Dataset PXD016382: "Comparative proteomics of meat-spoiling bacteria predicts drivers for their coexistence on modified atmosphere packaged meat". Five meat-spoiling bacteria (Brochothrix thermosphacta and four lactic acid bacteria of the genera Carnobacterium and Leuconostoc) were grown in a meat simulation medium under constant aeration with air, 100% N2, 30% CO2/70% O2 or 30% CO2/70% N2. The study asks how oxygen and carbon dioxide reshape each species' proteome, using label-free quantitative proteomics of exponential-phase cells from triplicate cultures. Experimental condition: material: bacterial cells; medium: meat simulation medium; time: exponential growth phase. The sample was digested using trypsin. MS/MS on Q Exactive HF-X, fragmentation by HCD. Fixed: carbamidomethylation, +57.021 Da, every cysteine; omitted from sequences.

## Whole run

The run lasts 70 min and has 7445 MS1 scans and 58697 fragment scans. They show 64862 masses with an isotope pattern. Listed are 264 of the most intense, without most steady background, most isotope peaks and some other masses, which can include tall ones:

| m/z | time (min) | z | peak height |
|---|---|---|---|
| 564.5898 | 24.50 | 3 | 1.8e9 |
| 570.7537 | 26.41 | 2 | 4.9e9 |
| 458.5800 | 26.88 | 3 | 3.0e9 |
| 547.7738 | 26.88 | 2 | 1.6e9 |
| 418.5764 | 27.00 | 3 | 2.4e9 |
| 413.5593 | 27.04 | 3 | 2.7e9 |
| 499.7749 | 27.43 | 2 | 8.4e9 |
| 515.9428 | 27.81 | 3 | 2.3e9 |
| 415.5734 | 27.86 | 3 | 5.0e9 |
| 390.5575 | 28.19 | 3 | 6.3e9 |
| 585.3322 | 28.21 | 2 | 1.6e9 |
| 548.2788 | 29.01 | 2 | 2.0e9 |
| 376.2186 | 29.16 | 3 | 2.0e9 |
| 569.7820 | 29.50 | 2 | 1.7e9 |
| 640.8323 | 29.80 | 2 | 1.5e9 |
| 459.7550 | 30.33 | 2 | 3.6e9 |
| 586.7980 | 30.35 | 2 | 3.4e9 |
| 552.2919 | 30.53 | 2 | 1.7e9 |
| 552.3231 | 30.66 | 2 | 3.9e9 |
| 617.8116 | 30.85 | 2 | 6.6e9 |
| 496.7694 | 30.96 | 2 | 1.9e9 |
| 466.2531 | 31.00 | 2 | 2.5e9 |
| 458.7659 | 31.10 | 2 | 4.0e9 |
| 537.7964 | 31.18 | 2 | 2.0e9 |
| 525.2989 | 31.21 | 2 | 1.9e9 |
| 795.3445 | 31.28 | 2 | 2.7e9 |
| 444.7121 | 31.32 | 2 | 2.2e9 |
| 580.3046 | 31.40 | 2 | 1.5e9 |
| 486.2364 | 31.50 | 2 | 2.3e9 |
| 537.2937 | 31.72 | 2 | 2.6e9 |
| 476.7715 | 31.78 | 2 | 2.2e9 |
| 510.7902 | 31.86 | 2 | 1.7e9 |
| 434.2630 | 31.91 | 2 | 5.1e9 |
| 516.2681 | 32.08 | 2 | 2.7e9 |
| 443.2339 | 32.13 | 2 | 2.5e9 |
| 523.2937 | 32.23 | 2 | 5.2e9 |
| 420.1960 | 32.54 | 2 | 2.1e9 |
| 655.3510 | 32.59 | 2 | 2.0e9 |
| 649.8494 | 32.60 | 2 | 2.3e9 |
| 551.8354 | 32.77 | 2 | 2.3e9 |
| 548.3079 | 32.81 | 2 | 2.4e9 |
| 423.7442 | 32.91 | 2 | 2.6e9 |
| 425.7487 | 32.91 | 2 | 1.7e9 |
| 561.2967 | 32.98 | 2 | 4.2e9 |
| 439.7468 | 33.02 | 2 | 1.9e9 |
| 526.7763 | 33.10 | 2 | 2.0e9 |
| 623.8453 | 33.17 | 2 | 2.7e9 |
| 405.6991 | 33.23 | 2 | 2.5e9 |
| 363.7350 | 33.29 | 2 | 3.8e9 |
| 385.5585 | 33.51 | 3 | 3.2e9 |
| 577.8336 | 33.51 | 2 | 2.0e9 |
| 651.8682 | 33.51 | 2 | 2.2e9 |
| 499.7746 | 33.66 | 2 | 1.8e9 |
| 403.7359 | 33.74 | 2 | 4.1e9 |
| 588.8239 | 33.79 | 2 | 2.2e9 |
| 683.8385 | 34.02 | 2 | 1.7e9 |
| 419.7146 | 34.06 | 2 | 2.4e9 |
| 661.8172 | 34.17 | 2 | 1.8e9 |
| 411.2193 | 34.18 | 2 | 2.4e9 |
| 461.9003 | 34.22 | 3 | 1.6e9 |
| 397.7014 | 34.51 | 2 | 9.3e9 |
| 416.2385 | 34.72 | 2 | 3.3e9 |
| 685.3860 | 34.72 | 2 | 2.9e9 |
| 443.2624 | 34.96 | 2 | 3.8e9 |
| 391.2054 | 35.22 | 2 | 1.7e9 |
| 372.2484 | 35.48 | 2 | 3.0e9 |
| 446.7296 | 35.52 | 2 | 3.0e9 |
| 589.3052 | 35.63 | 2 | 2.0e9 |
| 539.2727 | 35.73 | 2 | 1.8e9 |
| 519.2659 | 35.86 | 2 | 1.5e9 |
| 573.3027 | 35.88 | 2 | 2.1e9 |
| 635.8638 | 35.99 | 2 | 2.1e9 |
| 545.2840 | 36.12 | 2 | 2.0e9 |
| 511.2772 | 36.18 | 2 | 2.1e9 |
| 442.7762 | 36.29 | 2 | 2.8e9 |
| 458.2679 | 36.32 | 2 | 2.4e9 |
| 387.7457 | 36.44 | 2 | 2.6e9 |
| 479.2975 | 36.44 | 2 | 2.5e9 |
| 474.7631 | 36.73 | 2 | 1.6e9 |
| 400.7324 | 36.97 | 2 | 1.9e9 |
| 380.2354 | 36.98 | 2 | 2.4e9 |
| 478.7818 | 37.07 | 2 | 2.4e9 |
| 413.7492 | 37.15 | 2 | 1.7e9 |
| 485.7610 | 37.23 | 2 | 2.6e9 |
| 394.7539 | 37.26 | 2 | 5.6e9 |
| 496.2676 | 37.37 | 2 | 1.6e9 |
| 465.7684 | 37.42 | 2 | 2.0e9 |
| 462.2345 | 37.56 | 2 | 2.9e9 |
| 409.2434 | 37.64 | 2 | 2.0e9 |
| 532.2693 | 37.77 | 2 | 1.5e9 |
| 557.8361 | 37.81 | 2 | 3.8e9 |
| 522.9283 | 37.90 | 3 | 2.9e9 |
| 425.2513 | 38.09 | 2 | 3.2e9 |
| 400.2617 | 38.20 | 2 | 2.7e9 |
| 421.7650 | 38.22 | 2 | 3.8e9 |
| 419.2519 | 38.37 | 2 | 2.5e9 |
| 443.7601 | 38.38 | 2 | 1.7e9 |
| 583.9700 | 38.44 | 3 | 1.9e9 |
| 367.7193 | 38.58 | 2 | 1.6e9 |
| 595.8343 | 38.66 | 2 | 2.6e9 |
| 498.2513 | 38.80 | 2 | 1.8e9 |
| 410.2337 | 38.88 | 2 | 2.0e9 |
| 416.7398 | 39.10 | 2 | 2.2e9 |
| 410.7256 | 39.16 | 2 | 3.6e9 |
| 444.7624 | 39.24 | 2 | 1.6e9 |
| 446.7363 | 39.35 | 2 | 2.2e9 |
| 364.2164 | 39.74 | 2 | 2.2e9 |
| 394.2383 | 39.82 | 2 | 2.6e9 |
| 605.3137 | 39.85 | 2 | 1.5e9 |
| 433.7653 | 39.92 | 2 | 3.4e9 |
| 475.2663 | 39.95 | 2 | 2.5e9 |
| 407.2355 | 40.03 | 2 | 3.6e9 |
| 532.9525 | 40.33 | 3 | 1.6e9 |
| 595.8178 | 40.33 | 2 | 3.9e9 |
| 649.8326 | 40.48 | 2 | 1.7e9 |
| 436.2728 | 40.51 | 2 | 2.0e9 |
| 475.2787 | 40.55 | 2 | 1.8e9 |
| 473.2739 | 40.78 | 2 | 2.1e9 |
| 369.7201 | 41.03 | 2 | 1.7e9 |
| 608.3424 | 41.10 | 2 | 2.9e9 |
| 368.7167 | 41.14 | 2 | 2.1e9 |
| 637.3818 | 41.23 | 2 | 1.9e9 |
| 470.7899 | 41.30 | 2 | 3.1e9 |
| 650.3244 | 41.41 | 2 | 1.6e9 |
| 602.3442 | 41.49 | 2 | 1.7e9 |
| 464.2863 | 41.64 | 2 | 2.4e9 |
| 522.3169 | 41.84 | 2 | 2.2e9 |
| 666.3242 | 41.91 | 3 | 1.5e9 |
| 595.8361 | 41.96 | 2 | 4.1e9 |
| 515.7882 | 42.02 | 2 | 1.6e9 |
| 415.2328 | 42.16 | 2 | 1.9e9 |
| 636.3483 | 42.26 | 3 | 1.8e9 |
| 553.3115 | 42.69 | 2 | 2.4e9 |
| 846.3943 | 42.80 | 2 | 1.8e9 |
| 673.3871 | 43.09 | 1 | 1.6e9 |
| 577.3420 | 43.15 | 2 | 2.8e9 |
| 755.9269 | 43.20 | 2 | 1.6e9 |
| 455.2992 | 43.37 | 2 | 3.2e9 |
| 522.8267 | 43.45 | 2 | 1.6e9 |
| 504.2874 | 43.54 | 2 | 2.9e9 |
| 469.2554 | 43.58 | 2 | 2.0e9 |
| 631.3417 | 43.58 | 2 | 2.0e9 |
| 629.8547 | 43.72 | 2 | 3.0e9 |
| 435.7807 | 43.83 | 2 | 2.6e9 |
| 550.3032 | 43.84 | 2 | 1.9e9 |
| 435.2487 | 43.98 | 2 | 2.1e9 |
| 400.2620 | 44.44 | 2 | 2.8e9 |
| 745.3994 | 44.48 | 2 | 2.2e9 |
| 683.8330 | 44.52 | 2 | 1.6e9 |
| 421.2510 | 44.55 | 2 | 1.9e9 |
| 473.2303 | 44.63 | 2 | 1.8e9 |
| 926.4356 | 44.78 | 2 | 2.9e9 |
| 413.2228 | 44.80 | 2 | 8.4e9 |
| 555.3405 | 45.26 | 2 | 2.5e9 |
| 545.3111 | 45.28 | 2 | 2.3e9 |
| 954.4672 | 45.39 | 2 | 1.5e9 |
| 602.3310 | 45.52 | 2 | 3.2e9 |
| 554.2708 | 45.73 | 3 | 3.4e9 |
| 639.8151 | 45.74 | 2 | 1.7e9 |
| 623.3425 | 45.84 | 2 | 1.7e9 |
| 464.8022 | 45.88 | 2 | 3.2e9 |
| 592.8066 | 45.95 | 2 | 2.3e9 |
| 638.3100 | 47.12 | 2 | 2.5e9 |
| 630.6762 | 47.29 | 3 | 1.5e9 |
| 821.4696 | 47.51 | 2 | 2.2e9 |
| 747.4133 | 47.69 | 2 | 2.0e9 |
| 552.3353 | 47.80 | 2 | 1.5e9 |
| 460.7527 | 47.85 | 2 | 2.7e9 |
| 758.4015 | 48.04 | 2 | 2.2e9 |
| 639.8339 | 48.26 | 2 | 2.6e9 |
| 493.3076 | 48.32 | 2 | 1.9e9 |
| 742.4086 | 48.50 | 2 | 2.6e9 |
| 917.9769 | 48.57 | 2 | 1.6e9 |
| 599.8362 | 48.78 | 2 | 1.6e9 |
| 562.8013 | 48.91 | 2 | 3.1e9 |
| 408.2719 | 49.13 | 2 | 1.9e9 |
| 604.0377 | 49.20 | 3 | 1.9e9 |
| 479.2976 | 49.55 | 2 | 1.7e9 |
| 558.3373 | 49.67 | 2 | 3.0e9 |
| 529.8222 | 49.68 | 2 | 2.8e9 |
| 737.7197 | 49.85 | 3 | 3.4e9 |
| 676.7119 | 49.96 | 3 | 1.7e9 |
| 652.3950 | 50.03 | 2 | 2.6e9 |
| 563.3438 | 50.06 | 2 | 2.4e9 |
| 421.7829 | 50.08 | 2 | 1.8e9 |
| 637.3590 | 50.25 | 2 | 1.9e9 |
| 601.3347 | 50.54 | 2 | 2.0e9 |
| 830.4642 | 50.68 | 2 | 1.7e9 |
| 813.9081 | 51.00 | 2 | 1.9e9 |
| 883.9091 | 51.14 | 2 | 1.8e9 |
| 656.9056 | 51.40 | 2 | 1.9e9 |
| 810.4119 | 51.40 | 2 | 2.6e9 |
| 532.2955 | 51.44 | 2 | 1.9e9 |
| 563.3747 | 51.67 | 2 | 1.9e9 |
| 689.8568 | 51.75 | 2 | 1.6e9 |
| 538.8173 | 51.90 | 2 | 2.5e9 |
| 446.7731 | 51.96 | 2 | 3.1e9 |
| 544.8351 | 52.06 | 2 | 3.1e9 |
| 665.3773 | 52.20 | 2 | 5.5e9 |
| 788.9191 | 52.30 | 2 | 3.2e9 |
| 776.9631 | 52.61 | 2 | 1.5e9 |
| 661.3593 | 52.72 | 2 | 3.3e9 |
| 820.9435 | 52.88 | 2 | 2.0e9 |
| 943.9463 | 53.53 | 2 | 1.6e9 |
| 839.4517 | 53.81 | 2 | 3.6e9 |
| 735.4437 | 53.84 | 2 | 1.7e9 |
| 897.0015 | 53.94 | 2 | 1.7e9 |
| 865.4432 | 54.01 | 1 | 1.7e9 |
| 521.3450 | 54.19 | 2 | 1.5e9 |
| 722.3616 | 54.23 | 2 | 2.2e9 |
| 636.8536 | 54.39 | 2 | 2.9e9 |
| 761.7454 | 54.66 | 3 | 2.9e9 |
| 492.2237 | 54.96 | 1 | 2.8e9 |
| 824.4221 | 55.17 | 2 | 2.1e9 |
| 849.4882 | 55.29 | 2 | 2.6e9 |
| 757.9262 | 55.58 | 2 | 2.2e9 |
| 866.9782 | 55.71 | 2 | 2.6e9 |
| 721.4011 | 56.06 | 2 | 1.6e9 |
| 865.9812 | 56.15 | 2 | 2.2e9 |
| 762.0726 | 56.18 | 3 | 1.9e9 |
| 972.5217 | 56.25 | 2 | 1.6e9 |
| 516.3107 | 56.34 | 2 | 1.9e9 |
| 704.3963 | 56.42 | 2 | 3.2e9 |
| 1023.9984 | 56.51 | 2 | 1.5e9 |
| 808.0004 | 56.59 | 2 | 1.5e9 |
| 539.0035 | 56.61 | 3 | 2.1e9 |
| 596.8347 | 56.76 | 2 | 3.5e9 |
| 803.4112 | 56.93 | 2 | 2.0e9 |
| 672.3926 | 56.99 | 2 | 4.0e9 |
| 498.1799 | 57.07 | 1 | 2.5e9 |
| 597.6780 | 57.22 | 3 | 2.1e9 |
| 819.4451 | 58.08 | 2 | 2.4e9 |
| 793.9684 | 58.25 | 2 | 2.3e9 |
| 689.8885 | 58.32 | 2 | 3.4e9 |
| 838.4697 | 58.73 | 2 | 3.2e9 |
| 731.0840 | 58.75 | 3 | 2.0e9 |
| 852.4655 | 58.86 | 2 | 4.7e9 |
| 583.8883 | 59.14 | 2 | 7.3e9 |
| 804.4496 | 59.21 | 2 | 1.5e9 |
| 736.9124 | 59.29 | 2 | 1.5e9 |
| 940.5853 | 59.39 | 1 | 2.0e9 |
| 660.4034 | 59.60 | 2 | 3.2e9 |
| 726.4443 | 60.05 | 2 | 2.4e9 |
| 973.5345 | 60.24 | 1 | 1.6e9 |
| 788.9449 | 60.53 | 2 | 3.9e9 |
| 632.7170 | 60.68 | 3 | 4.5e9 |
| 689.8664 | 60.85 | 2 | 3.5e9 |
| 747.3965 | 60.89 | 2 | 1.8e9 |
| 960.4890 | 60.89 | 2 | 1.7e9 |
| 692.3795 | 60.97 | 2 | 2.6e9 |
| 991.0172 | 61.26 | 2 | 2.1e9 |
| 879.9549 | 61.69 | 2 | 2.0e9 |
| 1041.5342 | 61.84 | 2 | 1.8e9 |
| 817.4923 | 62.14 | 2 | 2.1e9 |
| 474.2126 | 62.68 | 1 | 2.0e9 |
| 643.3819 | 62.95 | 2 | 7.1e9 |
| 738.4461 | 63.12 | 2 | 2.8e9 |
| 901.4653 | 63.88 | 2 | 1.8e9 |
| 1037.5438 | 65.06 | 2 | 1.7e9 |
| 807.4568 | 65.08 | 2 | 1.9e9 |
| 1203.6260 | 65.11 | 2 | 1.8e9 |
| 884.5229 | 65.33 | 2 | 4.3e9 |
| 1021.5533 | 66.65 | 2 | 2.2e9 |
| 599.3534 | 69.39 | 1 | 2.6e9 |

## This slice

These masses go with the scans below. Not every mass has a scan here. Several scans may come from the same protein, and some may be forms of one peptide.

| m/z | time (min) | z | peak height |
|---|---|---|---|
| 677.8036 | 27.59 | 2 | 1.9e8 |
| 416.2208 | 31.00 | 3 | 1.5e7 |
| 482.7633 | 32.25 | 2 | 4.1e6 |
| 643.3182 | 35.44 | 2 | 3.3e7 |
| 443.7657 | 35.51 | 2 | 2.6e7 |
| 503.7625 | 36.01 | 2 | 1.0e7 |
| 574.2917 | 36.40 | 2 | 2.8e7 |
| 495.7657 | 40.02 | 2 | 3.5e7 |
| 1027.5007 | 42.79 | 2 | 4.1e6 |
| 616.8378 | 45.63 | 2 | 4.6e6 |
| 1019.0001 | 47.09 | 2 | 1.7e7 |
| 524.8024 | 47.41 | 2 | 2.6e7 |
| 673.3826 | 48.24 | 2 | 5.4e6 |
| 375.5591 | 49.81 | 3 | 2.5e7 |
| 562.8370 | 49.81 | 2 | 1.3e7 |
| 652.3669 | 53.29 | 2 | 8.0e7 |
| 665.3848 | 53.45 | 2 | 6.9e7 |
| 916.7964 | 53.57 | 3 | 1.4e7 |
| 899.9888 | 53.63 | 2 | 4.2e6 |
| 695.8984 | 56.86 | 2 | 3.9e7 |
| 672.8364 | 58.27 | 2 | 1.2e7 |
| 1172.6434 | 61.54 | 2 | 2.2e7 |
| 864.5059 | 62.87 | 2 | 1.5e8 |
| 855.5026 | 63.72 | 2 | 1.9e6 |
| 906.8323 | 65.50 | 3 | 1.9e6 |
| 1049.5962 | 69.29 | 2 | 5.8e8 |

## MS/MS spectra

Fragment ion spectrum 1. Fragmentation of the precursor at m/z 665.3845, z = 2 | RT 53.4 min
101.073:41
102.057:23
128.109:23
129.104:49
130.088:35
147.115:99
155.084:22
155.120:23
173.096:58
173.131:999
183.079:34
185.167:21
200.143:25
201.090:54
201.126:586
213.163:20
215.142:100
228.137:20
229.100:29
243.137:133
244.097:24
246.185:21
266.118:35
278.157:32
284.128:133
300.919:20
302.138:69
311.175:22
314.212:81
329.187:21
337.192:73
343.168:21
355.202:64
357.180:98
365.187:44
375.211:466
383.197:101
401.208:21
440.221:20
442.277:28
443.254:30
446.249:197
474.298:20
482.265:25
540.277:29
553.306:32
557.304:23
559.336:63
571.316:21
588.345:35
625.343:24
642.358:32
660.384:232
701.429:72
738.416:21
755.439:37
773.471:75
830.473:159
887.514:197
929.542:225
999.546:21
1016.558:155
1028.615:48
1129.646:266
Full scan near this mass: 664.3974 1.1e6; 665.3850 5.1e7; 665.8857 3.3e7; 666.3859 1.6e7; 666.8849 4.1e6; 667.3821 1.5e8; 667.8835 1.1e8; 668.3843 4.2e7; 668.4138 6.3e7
Assigned peaks: 147.115 y1, 278.157 y2, 375.211 y3, 446.249 y4, 559.336 y5, 660.384 y6, 773.471 y7, 887.514 y8, 1016.558 y9, 1129.646 y10, 201.126 b2, 314.212 b3, 443.254 b4, 557.304 b5, 129.104 y1-H2O, 130.088 y1-NH3, 540.277 b5-NH3, 173.131 a2, 185.167 internal-VL-CO, 200.143 internal-NI-CO, 213.163 internal-VL, 215.142 internal-IT, 228.137 internal-NI, 243.137 internal-LE, 244.097 internal-EN, 311.175 internal-NIT-H2O, 329.187 internal-NIT, 357.180 internal-LEN, 102.057 imm. E
Leading candidate: TVLENITLAPMK (confident, 99%)
Probably co-isolated: EATVVELNDLVK (2+, m/z 665.38): 201.090 b2, 246.185 y2, 302.138 b3, 401.208 b4, 474.298 y4, 588.345 y5, 701.429 y6, 830.473 y7, 929.542 y8, 1028.615 y9

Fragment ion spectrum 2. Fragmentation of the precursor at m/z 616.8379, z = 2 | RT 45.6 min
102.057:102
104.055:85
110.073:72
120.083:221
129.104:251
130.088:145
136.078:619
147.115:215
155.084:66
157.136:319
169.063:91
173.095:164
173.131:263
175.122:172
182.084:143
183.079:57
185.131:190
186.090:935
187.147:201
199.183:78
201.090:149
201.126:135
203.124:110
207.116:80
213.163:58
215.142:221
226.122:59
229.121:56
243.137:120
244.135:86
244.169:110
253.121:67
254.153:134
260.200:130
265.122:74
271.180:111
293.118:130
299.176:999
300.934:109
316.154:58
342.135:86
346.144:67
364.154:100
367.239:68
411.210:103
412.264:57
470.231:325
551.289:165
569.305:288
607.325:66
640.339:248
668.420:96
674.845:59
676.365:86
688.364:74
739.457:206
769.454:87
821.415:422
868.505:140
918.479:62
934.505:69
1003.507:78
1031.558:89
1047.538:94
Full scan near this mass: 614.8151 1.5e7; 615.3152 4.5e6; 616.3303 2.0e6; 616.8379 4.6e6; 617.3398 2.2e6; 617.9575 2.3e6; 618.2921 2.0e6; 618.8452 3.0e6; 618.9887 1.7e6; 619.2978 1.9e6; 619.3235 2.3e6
Assigned peaks: 182.084 y1, 253.121 y2, 821.415 y7, 411.210 y7^2, 934.505 y8, 186.090 b2, 299.176 b3, 412.264 b4, 169.063 b2-NH3, 271.180 a3, 342.135 internal-PED, 470.231 internal-PEDK, 569.305 internal-PEDKV, 640.339 internal-PEDKVA, 102.057 imm. E, 136.078 imm. Y
Leading candidate: ANLLPEDKVAY (confident, 99%)

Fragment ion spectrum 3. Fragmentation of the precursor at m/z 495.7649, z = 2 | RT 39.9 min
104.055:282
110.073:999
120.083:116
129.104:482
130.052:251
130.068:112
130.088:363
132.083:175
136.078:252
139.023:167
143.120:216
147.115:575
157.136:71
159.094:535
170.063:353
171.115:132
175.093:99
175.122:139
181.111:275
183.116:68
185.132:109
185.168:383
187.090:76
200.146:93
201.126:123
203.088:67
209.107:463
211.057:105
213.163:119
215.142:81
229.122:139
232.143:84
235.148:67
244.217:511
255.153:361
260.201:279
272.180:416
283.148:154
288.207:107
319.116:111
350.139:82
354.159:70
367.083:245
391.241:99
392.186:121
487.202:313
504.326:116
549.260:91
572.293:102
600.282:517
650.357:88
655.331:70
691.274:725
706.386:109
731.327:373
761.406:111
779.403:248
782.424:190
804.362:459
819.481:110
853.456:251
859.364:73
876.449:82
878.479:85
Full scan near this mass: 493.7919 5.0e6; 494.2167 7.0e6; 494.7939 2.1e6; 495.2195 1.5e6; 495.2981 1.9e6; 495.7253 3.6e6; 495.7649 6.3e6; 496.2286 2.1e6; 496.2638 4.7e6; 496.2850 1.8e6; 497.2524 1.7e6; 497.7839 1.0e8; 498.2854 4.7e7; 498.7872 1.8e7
Assigned peaks: 147.115 y1, 260.201 y2, 391.241 y3, 504.326 y4, 782.424 y6, 853.456 y7, 209.107 b2, 487.202 b4, 600.282 b5, 731.327 b6, 129.104 y1-H2O, 130.088 y1-NH3, 354.159 b3-H2O, 181.111 a2, 572.293 a5, 350.139 internal-AYD, 392.186 internal-YDL, 104.055 imm. M, 110.073 imm. H, 136.078 imm. Y
Leading candidate: HAYDLMLK (confident, 99%)

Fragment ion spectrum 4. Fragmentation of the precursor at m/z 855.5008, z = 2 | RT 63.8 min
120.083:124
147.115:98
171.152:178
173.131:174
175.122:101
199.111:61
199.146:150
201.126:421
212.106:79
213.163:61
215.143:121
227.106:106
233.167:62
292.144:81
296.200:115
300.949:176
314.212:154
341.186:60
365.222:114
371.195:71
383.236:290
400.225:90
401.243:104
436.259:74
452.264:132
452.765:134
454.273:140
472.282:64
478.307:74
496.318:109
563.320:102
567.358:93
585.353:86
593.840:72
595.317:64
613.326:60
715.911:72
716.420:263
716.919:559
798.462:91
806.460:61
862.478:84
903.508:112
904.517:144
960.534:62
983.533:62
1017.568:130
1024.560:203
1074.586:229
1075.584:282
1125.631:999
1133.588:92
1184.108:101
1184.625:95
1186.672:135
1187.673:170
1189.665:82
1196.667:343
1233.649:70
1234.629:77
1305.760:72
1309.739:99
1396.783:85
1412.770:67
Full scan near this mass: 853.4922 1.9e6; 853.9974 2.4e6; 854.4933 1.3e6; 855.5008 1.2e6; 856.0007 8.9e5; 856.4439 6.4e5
Assigned peaks: 147.115 y1, 400.225 y4, 1125.631 y11, 563.320 y11^2, 1196.667 y12, 1309.739 y13, 1396.783 y14, 201.126 b2, 314.212 b3, 401.243 b4, 296.200 b3-H2O, 383.236 b4-H2O, 496.318 b5-H2O, 567.358 b6-H2O, 173.131 a2, 613.326 internal-PETATL
Leading candidate: SLLSLAPETATLIVD[Dehydrated]GK (likely, 75%)

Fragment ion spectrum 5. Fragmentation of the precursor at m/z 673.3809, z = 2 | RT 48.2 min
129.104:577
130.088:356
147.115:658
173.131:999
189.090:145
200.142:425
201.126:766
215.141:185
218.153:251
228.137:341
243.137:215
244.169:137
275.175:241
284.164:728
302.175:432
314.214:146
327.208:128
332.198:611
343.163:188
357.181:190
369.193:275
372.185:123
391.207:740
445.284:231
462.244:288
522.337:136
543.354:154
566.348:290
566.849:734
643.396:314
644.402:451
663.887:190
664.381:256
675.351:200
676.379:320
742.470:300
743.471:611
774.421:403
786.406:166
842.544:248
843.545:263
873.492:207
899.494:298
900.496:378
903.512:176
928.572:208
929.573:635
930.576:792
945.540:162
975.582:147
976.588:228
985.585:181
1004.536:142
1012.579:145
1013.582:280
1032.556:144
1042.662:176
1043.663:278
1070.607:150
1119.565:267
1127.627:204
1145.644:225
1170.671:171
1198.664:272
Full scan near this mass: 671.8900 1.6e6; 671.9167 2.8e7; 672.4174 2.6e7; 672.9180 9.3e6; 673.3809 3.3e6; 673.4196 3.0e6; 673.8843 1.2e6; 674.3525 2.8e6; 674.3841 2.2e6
Against scan 1, this peptide measures about 15.99 Da heavier. The peaks in common include scan 1's b2, b3 and y1. Moved by the same mass: scan 1's y3 to 391.207, y4 to 462.244, y6 to 676.379, y8 to 903.512, y9 to 1032.556.
Assigned peaks: 147.115 y1, 391.207 y3, 462.244 y4, 676.379 y6, 903.512 y8, 1032.556 y9, 1145.644 y10, 201.126 b2, 314.214 b3, 129.104 y1-H2O, 130.088 y1-NH3, 327.208 y3-CH4SO, 1127.627 y10-H2O, 173.131 a2, 664.381 p-H2O^2, 357.181 internal-LEN
Leading candidate: TVLENITLAPM[Oxidation]K (confident, 99%)
Probably co-isolated: NLDMVVANDISR (2+, m/z 673.85): 228.137 b2, 675.351 y6, 774.421 y7, 873.492 y8, 1004.536 y9, 1119.565 y10

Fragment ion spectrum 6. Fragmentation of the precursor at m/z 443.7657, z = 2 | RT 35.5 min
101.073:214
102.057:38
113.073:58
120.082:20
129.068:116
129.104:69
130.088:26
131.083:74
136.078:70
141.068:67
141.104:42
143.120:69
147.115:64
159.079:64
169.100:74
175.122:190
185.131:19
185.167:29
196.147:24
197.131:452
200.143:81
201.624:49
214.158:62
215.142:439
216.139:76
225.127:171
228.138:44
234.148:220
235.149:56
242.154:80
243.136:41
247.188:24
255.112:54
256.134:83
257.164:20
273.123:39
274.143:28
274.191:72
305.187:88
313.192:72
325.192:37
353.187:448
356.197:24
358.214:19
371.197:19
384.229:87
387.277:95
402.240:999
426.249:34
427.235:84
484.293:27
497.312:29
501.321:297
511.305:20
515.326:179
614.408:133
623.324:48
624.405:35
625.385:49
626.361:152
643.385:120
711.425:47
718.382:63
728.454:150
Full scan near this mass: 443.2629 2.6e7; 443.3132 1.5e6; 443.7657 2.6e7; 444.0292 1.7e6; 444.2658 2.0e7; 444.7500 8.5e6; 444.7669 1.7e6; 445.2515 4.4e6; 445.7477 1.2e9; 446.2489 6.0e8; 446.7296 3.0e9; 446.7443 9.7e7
Assigned peaks: 175.122 y1, 274.191 y2, 387.277 y3, 501.321 y4, 614.408 y5, 728.454 y6, 159.079 b2, 273.123 b3, 257.164 y2-NH3, 484.293 y4-NH3, 711.425 y6-NH3, 141.068 b2-H2O, 255.112 b3-H2O, 131.083 a2
Leading candidate: GTNINIVR (confident, 98%)
Probably co-isolated: EIQIPASK (2+, m/z 443.26): 147.115 y1, 234.148 y2, 243.136 b2, 305.187 y3, 371.197 b3, 402.240 y4, 515.326 y5, 643.385 y6

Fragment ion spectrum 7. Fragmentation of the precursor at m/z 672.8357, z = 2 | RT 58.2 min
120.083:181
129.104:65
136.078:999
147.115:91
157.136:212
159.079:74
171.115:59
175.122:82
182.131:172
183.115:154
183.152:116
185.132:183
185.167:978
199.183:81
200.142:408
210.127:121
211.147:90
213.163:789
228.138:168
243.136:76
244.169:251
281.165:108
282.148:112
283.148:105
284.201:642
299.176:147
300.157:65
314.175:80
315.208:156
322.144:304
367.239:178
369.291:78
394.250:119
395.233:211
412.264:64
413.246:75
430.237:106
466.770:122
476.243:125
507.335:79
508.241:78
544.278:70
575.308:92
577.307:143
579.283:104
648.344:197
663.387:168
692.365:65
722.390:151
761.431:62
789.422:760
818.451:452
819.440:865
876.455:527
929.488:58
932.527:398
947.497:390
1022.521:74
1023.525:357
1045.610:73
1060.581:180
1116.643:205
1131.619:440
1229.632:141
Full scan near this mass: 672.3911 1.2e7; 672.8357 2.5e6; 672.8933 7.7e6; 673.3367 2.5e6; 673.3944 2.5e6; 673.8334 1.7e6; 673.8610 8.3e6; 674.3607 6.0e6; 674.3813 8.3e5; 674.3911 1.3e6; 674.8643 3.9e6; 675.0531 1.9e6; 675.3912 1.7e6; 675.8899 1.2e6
Assigned peaks: 175.122 y1, 508.241 y4, 579.283 y5, 692.365 y6, 789.422 y7, 876.455 y8, 1023.525 y9, 159.079 b2, 322.144 b3, 120.083 imm. F, 136.078 imm. Y
Leading candidate: TGYFSPLAMMAR (confident, 99%)

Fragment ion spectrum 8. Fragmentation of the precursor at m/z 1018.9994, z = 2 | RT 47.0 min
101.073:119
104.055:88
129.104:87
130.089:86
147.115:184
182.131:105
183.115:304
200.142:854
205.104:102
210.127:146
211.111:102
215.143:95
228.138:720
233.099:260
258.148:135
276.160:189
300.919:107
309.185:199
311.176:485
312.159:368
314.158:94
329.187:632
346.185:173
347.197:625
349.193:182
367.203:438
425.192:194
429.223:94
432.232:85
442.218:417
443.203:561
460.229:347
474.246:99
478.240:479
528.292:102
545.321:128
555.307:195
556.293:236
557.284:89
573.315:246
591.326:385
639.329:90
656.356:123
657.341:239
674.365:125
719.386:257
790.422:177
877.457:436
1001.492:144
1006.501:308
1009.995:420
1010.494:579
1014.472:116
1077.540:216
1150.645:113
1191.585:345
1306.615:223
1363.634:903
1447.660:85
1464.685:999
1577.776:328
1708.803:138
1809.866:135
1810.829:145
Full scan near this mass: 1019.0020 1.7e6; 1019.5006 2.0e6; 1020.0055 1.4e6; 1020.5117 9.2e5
Assigned peaks: 147.115 y1, 276.160 y2, 347.197 y3, 478.240 y4, 591.326 y5, 719.386 y6, 790.422 y7, 877.457 y8, 1006.501 y9, 1077.540 y10, 1191.585 y11, 1306.615 y12, 1363.634 y13, 1464.685 y14, 1577.776 y15, 1708.803 y16, 1809.866 y17, 228.138 b2, 329.187 b3, 460.229 b4, 573.315 b5, 674.365 b6, 129.104 y1-H2O, 130.089 y1-NH3, 258.148 y2-H2O, 1447.660 y14-NH3, 210.127 b2-H2O, 211.111 b2-NH3, 311.176 b3-H2O, 312.159 b3-NH3, 442.218 b4-H2O, 443.203 b4-NH3, 555.307 b5-H2O, 556.293 b5-NH3, 656.356 b6-H2O, 657.341 b6-NH3, 1014.472 b10-NH3, 101.073 a1, 200.142 a2, 432.232 a4, 545.321 a5, 1009.995 p-H2O^2, 1010.494 p-NH3^2, 205.104 internal-TM-CO, 215.143 internal-LT, 233.099 internal-TM, 346.185 internal-TML, 104.055 imm. M
Leading candidate: QVTMLTGDNAESAQLMAEK (confident, 99%)

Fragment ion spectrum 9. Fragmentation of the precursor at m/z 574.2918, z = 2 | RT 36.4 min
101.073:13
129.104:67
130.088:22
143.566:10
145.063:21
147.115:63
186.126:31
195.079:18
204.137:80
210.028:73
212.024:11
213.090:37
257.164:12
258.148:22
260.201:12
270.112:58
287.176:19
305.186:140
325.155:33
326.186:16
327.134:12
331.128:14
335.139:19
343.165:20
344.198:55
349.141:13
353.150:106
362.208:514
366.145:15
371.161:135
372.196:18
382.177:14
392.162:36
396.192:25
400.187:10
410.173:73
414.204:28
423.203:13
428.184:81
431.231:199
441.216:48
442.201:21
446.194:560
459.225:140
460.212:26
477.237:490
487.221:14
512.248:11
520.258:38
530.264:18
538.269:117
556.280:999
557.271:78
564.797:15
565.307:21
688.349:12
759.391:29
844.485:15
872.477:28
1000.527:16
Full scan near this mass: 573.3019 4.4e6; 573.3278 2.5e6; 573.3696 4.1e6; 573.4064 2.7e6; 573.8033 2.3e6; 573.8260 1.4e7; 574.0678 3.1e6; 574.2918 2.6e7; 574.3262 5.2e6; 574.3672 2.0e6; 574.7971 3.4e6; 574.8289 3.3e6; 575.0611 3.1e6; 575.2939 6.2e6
Assigned peaks: -
Leading candidate: no confident match

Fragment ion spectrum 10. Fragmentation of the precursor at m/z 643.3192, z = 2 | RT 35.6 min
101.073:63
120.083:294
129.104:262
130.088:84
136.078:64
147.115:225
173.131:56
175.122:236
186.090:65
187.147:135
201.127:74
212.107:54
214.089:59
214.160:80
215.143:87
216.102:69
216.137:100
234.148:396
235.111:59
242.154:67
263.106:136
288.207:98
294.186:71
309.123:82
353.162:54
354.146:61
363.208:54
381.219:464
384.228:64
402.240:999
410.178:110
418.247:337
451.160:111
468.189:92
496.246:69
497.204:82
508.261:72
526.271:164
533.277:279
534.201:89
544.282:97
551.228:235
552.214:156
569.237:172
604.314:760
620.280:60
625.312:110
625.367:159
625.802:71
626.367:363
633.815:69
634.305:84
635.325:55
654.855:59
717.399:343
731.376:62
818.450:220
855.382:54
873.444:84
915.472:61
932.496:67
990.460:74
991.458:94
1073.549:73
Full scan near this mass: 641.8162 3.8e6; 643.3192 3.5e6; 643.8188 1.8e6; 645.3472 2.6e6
Assigned peaks: 175.122 y1, 418.247 y4, 533.277 y5, 604.314 y6, 717.399 y7, 818.450 y8, 932.496 y9, 354.146 b4, 468.189 b5, 569.237 b6, 915.472 y9-NH3, 451.160 b5-NH3, 551.228 b6-H2O, 552.214 b6-NH3, 212.107 a3, 101.073 imm. Q
Leading candidate: [Gln->pyro-Glu]-QGANNTLADGSVR (confident, 99%)

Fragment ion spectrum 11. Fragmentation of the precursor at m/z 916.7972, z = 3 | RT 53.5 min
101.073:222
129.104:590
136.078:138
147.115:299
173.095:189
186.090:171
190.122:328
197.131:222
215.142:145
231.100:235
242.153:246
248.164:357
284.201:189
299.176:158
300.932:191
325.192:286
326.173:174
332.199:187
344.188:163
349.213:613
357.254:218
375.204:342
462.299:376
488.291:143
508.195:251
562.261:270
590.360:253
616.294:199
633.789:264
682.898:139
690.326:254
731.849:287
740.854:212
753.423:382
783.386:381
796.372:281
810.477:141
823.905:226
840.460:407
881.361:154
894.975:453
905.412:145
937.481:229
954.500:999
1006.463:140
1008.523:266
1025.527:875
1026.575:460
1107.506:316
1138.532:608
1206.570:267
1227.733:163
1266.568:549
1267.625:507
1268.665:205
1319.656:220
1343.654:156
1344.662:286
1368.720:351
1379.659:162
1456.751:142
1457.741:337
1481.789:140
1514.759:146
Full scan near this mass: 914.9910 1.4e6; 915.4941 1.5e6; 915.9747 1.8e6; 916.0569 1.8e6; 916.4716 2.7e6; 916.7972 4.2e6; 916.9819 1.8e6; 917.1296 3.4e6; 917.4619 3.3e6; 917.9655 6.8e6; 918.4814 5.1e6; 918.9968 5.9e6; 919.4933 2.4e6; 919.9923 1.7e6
Assigned peaks: -
Leading candidate: no peptide assigned

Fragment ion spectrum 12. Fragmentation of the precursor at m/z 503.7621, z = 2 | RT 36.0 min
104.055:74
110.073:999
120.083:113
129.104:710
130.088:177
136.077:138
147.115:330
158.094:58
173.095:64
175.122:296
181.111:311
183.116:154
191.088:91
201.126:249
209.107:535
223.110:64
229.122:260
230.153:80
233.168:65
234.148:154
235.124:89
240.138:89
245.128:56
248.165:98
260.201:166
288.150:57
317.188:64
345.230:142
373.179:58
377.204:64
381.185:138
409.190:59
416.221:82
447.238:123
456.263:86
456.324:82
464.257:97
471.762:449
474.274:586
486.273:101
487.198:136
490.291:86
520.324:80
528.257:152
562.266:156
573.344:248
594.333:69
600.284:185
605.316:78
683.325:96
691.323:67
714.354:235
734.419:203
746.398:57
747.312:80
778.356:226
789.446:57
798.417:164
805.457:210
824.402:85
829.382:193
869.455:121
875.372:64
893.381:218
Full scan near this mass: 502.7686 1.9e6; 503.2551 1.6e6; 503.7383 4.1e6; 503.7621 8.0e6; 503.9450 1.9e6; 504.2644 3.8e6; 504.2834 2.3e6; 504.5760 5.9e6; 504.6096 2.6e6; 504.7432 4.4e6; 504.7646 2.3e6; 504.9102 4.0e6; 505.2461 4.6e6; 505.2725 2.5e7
Against scan 3, this peptide measures about 15.99 Da heavier. Shared peaks include scan 3's b2, b4, b5, y1 and y2. Shifted by that mass: scan 3's y4 to 520.324, y6 to 798.417, y7 to 869.455.
Assigned peaks: 147.115 y1, 260.201 y2, 520.324 y4, 798.417 y6, 869.455 y7, 209.107 b2, 487.198 b4, 600.284 b5, 129.104 y1-H2O, 130.088 y1-NH3, 456.324 y4-CH4SO, 734.419 y6-CH4SO, 805.457 y7-CH4SO, 683.325 b6-CH4SO, 181.111 a2, 471.762 p-CH4SO^2, 104.055 imm. M, 110.073 imm. H, 136.077 imm. Y
Leading candidate: HAYDLM[Oxidation]LK (confident, 99%)

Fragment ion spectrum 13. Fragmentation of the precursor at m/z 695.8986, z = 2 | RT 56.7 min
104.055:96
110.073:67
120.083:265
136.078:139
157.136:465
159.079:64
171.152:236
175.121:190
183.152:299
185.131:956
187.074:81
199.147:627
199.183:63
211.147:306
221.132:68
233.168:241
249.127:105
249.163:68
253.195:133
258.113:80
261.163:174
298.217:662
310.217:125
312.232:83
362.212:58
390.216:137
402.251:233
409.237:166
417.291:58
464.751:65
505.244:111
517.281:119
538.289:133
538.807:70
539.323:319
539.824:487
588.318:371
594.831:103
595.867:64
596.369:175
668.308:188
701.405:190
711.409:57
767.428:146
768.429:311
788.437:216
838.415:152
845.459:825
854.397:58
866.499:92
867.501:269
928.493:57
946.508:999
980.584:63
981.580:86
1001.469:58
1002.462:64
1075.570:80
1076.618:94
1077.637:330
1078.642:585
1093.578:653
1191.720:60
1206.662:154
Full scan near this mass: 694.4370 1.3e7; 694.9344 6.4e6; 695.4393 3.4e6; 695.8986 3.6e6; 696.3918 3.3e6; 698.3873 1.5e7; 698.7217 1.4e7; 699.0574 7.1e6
Assigned peaks: 175.121 y1, 402.251 y3, 517.281 y4, 588.318 y5, 701.405 y6, 788.437 y7, 845.459 y8, 946.508 y9, 1093.578 y10, 1206.662 y11, 185.131 b2, 298.217 b3, 928.493 y9-H2O, 464.751 y9-H2O^2, 1075.570 y10-H2O, 538.289 y10-H2O^2, 594.831 y11-H2O^2, 157.136 a2, 159.079 internal-TG, 187.074 internal-AD, 221.132 internal-FT-CO, 233.168 internal-LF-CO, 249.127 internal-FT, 261.163 internal-LF, 362.212 internal-LFT, 120.083 imm. F
Leading candidate: ALLFTGSIADNLR (confident, 99%)

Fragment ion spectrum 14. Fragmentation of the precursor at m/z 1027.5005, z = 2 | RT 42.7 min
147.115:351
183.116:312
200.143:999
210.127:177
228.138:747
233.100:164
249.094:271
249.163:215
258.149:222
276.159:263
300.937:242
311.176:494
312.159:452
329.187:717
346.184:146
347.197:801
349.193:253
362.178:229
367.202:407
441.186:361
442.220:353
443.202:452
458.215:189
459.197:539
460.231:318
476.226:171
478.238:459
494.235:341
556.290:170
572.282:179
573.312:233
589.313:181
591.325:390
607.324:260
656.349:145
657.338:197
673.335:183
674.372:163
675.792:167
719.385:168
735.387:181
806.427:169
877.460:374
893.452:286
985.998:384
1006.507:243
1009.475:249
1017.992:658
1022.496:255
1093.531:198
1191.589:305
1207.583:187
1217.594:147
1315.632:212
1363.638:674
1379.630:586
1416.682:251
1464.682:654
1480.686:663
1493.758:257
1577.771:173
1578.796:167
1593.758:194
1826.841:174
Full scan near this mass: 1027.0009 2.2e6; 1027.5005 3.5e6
Assigned peaks: 147.115 y1, 276.159 y2, 347.197 y3, 494.235 y4, 607.324 y5, 735.387 y6, 806.427 y7, 893.452 y8, 1022.496 y9, 1093.531 y10, 1207.583 y11, 1379.630 y13, 1480.686 y14, 1593.758 y15, 228.138 b2, 329.187 b3, 460.231 b4, 573.312 b5, 258.149 y2-H2O, 476.226 y4-H2O, 589.313 y5-H2O, 1315.632 y13-CH4SO, 1416.682 y14-CH4SO, 210.127 b2-H2O, 311.176 b3-H2O, 312.159 b3-NH3, 442.220 b4-H2O, 443.202 b4-NH3, 556.290 b5-NH3, 656.349 b6-H2O, 657.338 b6-NH3, 200.143 a2, 1017.992 p-H2O^2, 233.100 internal-TM, 346.184 internal-TML
Leading candidate: QVTMLTGDNAESAQLM[Oxidation]AEK at M+1 (confident, 99%)

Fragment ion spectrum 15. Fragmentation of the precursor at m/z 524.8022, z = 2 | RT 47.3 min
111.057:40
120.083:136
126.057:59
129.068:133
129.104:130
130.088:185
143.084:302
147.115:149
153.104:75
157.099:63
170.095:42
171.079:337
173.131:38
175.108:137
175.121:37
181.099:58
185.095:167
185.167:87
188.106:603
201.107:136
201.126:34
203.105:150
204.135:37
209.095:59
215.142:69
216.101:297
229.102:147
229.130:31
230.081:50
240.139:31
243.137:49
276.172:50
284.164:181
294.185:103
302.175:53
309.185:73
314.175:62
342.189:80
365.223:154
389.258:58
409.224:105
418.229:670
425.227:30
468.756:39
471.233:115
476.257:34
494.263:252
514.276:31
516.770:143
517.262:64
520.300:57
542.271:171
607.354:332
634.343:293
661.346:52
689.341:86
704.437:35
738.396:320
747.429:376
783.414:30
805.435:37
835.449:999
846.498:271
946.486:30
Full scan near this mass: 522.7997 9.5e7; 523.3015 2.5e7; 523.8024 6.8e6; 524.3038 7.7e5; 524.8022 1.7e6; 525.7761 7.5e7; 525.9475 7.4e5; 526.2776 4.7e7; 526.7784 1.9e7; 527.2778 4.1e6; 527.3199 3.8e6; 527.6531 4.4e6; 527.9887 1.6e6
Assigned peaks: 175.121 y1, 276.172 y2, 389.258 y3, 520.300 y4, 634.343 y5, 747.429 y6, 846.498 y7, 203.105 b2, 302.175 b3, 185.095 b2-H2O, 284.164 b3-H2O, 175.108 a2
Leading candidate: TTVINMITR (confident, 99%)
Probably co-isolated: NTPMLEAFK (2+, m/z 525.78): 147.115 y1, 216.101 b2, 294.185 y2, 365.223 y3, 607.354 y5, 738.396 y6, 835.449 y7

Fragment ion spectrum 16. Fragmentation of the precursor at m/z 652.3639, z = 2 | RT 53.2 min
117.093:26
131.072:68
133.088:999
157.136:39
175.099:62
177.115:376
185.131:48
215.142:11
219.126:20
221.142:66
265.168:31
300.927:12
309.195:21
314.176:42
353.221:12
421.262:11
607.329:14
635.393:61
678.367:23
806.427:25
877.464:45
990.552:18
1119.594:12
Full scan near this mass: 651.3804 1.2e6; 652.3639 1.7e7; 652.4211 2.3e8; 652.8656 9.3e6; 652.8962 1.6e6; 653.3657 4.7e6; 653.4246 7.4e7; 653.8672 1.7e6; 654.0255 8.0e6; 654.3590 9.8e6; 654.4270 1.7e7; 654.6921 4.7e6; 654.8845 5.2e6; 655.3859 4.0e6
Assigned peaks: 421.262 y3, 607.329 y5, 678.367 y6, 806.427 y7, 877.464 y8, 990.552 y9, 1119.594 y10, 185.131 b2, 314.176 b3, 157.136 a2
Leading candidate: ALEIAQAADFVR (probable, 90%)

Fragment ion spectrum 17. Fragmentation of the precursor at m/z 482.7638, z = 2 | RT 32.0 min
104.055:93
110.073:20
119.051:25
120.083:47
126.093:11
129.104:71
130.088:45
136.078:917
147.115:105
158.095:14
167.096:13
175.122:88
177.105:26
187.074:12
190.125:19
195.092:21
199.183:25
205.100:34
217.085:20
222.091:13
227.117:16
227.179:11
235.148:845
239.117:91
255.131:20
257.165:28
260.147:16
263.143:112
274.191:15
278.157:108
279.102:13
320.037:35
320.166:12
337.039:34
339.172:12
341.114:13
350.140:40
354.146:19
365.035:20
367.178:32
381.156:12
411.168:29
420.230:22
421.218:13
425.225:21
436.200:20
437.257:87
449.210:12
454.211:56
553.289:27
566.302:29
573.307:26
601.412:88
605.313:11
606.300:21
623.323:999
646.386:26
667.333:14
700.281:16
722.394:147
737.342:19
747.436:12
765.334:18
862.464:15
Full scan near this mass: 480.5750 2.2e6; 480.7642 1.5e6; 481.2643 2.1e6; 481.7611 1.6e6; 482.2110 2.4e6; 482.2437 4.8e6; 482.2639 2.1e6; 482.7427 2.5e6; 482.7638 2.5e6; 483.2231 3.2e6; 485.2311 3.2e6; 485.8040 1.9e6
Assigned peaks: 147.115 y1, 646.386 y6, 747.436 y7, 862.464 y8, 217.085 b2, 129.104 y1-H2O, 130.088 y1-NH3
Leading candidate: TDTGEVTIK at M+1 (unlikely, 35%); alternatively TSEAEVTVK at M+1 (unlikely, 25%)
Different peptides fit this precursor.

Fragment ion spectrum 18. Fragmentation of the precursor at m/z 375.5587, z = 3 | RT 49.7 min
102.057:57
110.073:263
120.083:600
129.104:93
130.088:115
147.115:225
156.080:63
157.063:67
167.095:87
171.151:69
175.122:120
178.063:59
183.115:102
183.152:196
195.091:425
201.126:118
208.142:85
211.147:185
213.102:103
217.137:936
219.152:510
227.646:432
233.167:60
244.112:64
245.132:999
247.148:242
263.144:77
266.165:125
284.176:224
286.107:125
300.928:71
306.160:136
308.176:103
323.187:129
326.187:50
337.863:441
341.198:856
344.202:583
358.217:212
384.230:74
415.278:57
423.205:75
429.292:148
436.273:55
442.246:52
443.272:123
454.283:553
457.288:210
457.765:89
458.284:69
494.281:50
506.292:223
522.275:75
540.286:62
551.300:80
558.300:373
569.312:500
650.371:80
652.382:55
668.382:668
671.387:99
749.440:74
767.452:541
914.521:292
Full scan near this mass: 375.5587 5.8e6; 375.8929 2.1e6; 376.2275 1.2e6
Assigned peaks: 147.115 y1, 284.176 y2, 341.198 y3, 454.283 y4, 227.646 y4^2, 569.312 y5, 668.382 y6, 767.452 y7, 384.230 y7^2, 914.521 y8, 457.765 y8^2, 506.292 y9^2, 337.863 y9^3, 211.147 b2, 358.217 b3, 457.288 b4, 671.387 b6, 129.104 y1-H2O, 130.088 y1-NH3, 266.165 y2-H2O, 323.187 y3-H2O, 436.273 y4-H2O, 551.300 y5-H2O, 650.371 y6-H2O, 749.440 y7-H2O, 183.152 a2, 429.292 a4, 167.095 internal-GH-CO, 195.091 internal-GH, 217.137 internal-PF-CO, 219.152 internal-FV-CO, 245.132 internal-PF, 247.148 internal-FV, 308.176 internal-IGH, 344.202 internal-PFV, 423.205 internal-DIGH, 443.272 internal-PFVV, 558.300 internal-PFVVD, 110.073 imm. H, 120.083 imm. F
Leading candidate: LPFVVDIGHK (confident, 99%)

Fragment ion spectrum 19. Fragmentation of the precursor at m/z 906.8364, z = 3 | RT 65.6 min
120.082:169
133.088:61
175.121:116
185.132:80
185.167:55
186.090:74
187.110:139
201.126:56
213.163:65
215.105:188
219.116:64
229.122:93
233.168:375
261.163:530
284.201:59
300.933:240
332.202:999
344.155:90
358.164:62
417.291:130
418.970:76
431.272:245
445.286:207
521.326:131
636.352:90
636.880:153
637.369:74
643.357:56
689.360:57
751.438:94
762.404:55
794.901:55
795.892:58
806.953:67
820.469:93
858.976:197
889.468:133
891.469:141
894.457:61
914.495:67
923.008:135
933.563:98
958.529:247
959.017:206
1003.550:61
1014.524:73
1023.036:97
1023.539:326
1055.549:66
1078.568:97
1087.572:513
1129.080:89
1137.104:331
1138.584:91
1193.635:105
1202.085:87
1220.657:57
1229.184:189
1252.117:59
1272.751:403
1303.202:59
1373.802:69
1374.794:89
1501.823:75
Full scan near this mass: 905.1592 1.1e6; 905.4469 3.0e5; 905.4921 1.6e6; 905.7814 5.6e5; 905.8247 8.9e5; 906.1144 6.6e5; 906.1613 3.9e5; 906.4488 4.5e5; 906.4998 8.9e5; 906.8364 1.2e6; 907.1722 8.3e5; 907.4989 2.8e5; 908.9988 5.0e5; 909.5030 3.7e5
Assigned peaks: 175.121 y1, 521.326 y4, 636.352 y5, 820.469 y7, 933.563 y8, 1272.751 y11, 636.880 y11^2, 1373.802 y12, 751.438 y13^2, 858.976 y15^2, 923.008 y16^2, 958.529 y17^2, 1023.036 y18^2, 1087.572 y19^2, 1137.104 y20^2, 1193.635 y21^2, 1229.184 y22^2, 261.163 b2, 332.202 b3, 445.286 b4, 806.953 y14-NH3^2, 914.495 y16-NH3^2, 1014.524 y18-NH3^2, 1078.568 y19-H2O^2, 1220.657 y22-NH3^2, 233.168 a2, 417.291 a4, 185.132 internal-AL, 185.167 internal-LV-CO, 201.126 internal-VE-CO, 213.163 internal-LV, 219.116 internal-FA, 229.122 internal-VE, 284.201 internal-ALV, 358.164 internal-VEE, 431.272 internal-FALV, 120.082 imm. F, 1023.539 y18^2 13C
Leading candidate: IFALVEEAQSQQTPLELAIDKFAR at M+1 (confident, 99%)

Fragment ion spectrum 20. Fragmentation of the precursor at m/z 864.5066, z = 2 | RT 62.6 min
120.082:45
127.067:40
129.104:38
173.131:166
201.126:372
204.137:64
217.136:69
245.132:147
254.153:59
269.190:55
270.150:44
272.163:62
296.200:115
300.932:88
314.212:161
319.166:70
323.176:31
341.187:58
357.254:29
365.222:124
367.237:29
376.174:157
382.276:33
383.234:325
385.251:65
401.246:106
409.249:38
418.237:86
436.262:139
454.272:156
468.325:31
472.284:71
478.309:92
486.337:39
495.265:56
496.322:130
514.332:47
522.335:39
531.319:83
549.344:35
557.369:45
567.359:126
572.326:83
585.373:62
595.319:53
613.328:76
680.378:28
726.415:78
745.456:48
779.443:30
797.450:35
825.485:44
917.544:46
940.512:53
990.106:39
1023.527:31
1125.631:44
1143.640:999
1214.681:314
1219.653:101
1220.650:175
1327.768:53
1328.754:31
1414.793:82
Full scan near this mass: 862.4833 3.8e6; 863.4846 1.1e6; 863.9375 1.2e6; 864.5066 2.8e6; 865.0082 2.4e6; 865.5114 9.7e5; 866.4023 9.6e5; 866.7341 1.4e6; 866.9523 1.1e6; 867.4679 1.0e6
Assigned peaks: 204.137 y2, 319.166 y3, 418.237 y4, 531.319 y5, 745.456 y7, 917.544 y9, 1143.640 y11, 572.326 y11^2, 1214.681 y12, 1327.768 y13, 1414.793 y14, 201.126 b2, 314.212 b3, 401.246 b4, 514.332 b5, 585.373 b6, 129.104 y1-H2O, 1125.631 y11-H2O, 296.200 b3-H2O, 383.234 b4-H2O, 496.322 b5-H2O, 567.359 b6-H2O, 173.131 a2, 486.337 a5, 254.153 internal-SLA-H2O, 272.163 internal-SLA, 385.251 internal-LSLA, 613.328 internal-PETATL
Leading candidate: SLLSLAPETATLIVDGK (confident, 99%)

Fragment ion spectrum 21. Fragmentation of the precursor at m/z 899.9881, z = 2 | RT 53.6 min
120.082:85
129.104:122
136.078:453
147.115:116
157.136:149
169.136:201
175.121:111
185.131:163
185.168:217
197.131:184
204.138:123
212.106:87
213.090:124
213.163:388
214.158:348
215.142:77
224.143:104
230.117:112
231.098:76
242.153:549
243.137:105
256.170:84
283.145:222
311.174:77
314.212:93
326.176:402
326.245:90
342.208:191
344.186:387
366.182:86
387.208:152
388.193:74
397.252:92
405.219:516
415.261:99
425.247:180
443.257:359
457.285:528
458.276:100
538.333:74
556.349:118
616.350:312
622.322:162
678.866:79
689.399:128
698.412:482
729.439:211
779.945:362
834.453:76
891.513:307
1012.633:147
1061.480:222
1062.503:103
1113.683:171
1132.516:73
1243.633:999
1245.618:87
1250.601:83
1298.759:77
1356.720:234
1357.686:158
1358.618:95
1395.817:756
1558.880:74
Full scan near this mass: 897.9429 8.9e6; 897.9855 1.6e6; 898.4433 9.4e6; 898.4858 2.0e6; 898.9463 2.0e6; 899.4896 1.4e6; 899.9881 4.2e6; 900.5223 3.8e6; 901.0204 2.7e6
Assigned peaks: 147.115 y1, 689.399 y6, 1243.633 y11, 622.322 y11^2, 1356.720 y12, 678.866 y12^2, 231.098 b2, 344.186 b3, 443.257 b4, 129.104 y1-H2O, 213.090 b2-H2O, 326.176 b3-H2O, 425.247 b4-H2O, 538.333 b5-H2O, 415.261 a4, 314.212 internal-TLV
Leading candidate: ETLVLPENVDLDQVSK (probable, 90%)

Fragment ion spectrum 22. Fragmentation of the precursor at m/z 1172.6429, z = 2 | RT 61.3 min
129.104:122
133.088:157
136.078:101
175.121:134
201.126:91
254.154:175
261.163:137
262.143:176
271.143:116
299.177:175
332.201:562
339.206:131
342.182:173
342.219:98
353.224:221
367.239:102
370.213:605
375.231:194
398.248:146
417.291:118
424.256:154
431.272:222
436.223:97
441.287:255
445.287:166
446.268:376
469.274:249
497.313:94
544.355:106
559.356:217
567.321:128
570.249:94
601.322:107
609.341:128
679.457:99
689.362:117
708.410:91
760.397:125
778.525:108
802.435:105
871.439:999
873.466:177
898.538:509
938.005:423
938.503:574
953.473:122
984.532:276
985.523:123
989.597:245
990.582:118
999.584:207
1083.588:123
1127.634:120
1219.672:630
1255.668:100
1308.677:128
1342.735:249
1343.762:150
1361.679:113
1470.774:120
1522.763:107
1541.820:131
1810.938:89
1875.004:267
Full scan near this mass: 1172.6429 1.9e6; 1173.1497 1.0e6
Assigned peaks: 262.143 y2, 375.231 y3, 446.268 y4, 559.356 y5, 898.538 y8, 999.584 y9, 1127.634 y10, 1342.735 y12, 1470.774 y13, 1541.820 y14, 261.163 b2, 332.201 b3, 445.287 b4, 544.355 b5, 802.435 b7, 873.466 b8, 129.104 y1-H2O, 984.532 b9-NH3, 417.291 a4, 431.272 internal-FALV
Leading candidate: IFALVEEAQSQQTPLELAIDK at M+1 (confident, 99%)

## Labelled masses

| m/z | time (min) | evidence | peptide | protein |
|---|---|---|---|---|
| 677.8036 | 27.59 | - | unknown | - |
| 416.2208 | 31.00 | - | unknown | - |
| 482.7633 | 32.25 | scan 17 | TDTGEVTIK at M+1 (only a guess) | - |
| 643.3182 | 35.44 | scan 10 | [Gln->pyro-Glu]-QGANNTLADGSVR | Probable cadmium-transporting ATPase (A0A1D2KXA6) |
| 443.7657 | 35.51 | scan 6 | GTNINIVR | glnQ |
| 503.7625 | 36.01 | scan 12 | HAYDLM[Oxidation]LK | Probable cadmium-transporting ATPase (A0A1D2KXA6) |
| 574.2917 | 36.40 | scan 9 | unknown | - |
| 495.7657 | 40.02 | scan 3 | HAYDLMLK | Probable cadmium-transporting ATPase (A0A1D2KXA6) |
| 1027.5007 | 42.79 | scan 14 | QVTMLTGDNAESAQLM[Oxidation]AEK at M+1 | Probable cadmium-transporting ATPase (A0A1D2KXA6) |
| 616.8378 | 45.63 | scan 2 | ANLLPEDKVAY | Probable cadmium-transporting ATPase (A0A1D2KXA6) |
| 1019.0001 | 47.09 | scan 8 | QVTMLTGDNAESAQLMAEK | Probable cadmium-transporting ATPase (A0A1D2KXA6) |
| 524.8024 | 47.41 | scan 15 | TTVINMITR | ABC transporter ATP-binding protein (A0A1D2LNX3) |
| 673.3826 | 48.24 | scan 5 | TVLENITLAPM[Oxidation]K | glnQ |
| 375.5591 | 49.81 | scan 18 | LPFVVDIGHK | Probable cadmium-transporting ATPase (A0A1D2KXA6) |
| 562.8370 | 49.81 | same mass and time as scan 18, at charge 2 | LPFVVDIGHK | Probable cadmium-transporting ATPase (A0A1D2KXA6) |
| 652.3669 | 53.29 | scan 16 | ALEIAQAADFVR | ABC transporter ATP-binding protein (A0A1D2LNX3) |
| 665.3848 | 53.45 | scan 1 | TVLENITLAPMK | glnQ |
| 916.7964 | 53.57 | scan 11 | unknown | - |
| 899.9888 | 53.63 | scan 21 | ETLVLPENVDLDQVSK | Probable cadmium-transporting ATPase (A0A1D2KXA6) |
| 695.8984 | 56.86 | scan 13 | ALLFTGSIADNLR | ABC transporter ATP-binding protein (A0A1D2LNX3) |
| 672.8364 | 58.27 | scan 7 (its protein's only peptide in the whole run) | TGYFSPLAMMAR | Nucleotide pyrophosphohydrolase (A0A1D2L5L0) (rests on one peptide) |
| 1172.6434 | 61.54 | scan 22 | IFALVEEAQSQQTPLELAIDK at M+1 | Probable cadmium-transporting ATPase (A0A1D2KXA6) |
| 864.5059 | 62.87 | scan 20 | SLLSLAPETATLIVDGK | Probable cadmium-transporting ATPase (A0A1D2KXA6) |
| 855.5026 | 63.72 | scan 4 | SLLSLAPETATLIVD[Dehydrated]GK (uncertain) | Probable cadmium-transporting ATPase (A0A1D2KXA6), if the peptide is right |
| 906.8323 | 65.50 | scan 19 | IFALVEEAQSQQTPLELAIDKFAR at M+1 | Probable cadmium-transporting ATPase (A0A1D2KXA6) |
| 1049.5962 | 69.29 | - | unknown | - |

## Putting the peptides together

- Scans 1, 5 and 6: 2 peptides of Amino acid ABC transporter ATP-binding protein (glnQ, A0A1D2KR30). These scans cover residues 69-76 and 93-104 of its 242 residues.
- Scans 2, 3, 8, 10, 12, 14, 18, 19, 20, 21 and 22: 9 peptides of Probable cadmium-transporting ATPase (CNY62_07140, A0A1D2KXA6). These scans cover residues 38-53, 191-207, 290-313, 448-460, 495-502, 544-562, 570-580 and 635-644 of its 713 residues. Scan 4 may belong here too.
- Scans 13, 15 and 16: 3 peptides of ABC transporter ATP-binding protein (CNY62_03795, A0A1D2LNX3). These scans cover residues 372-380, 415-427 and 441-452 of its 574 residues.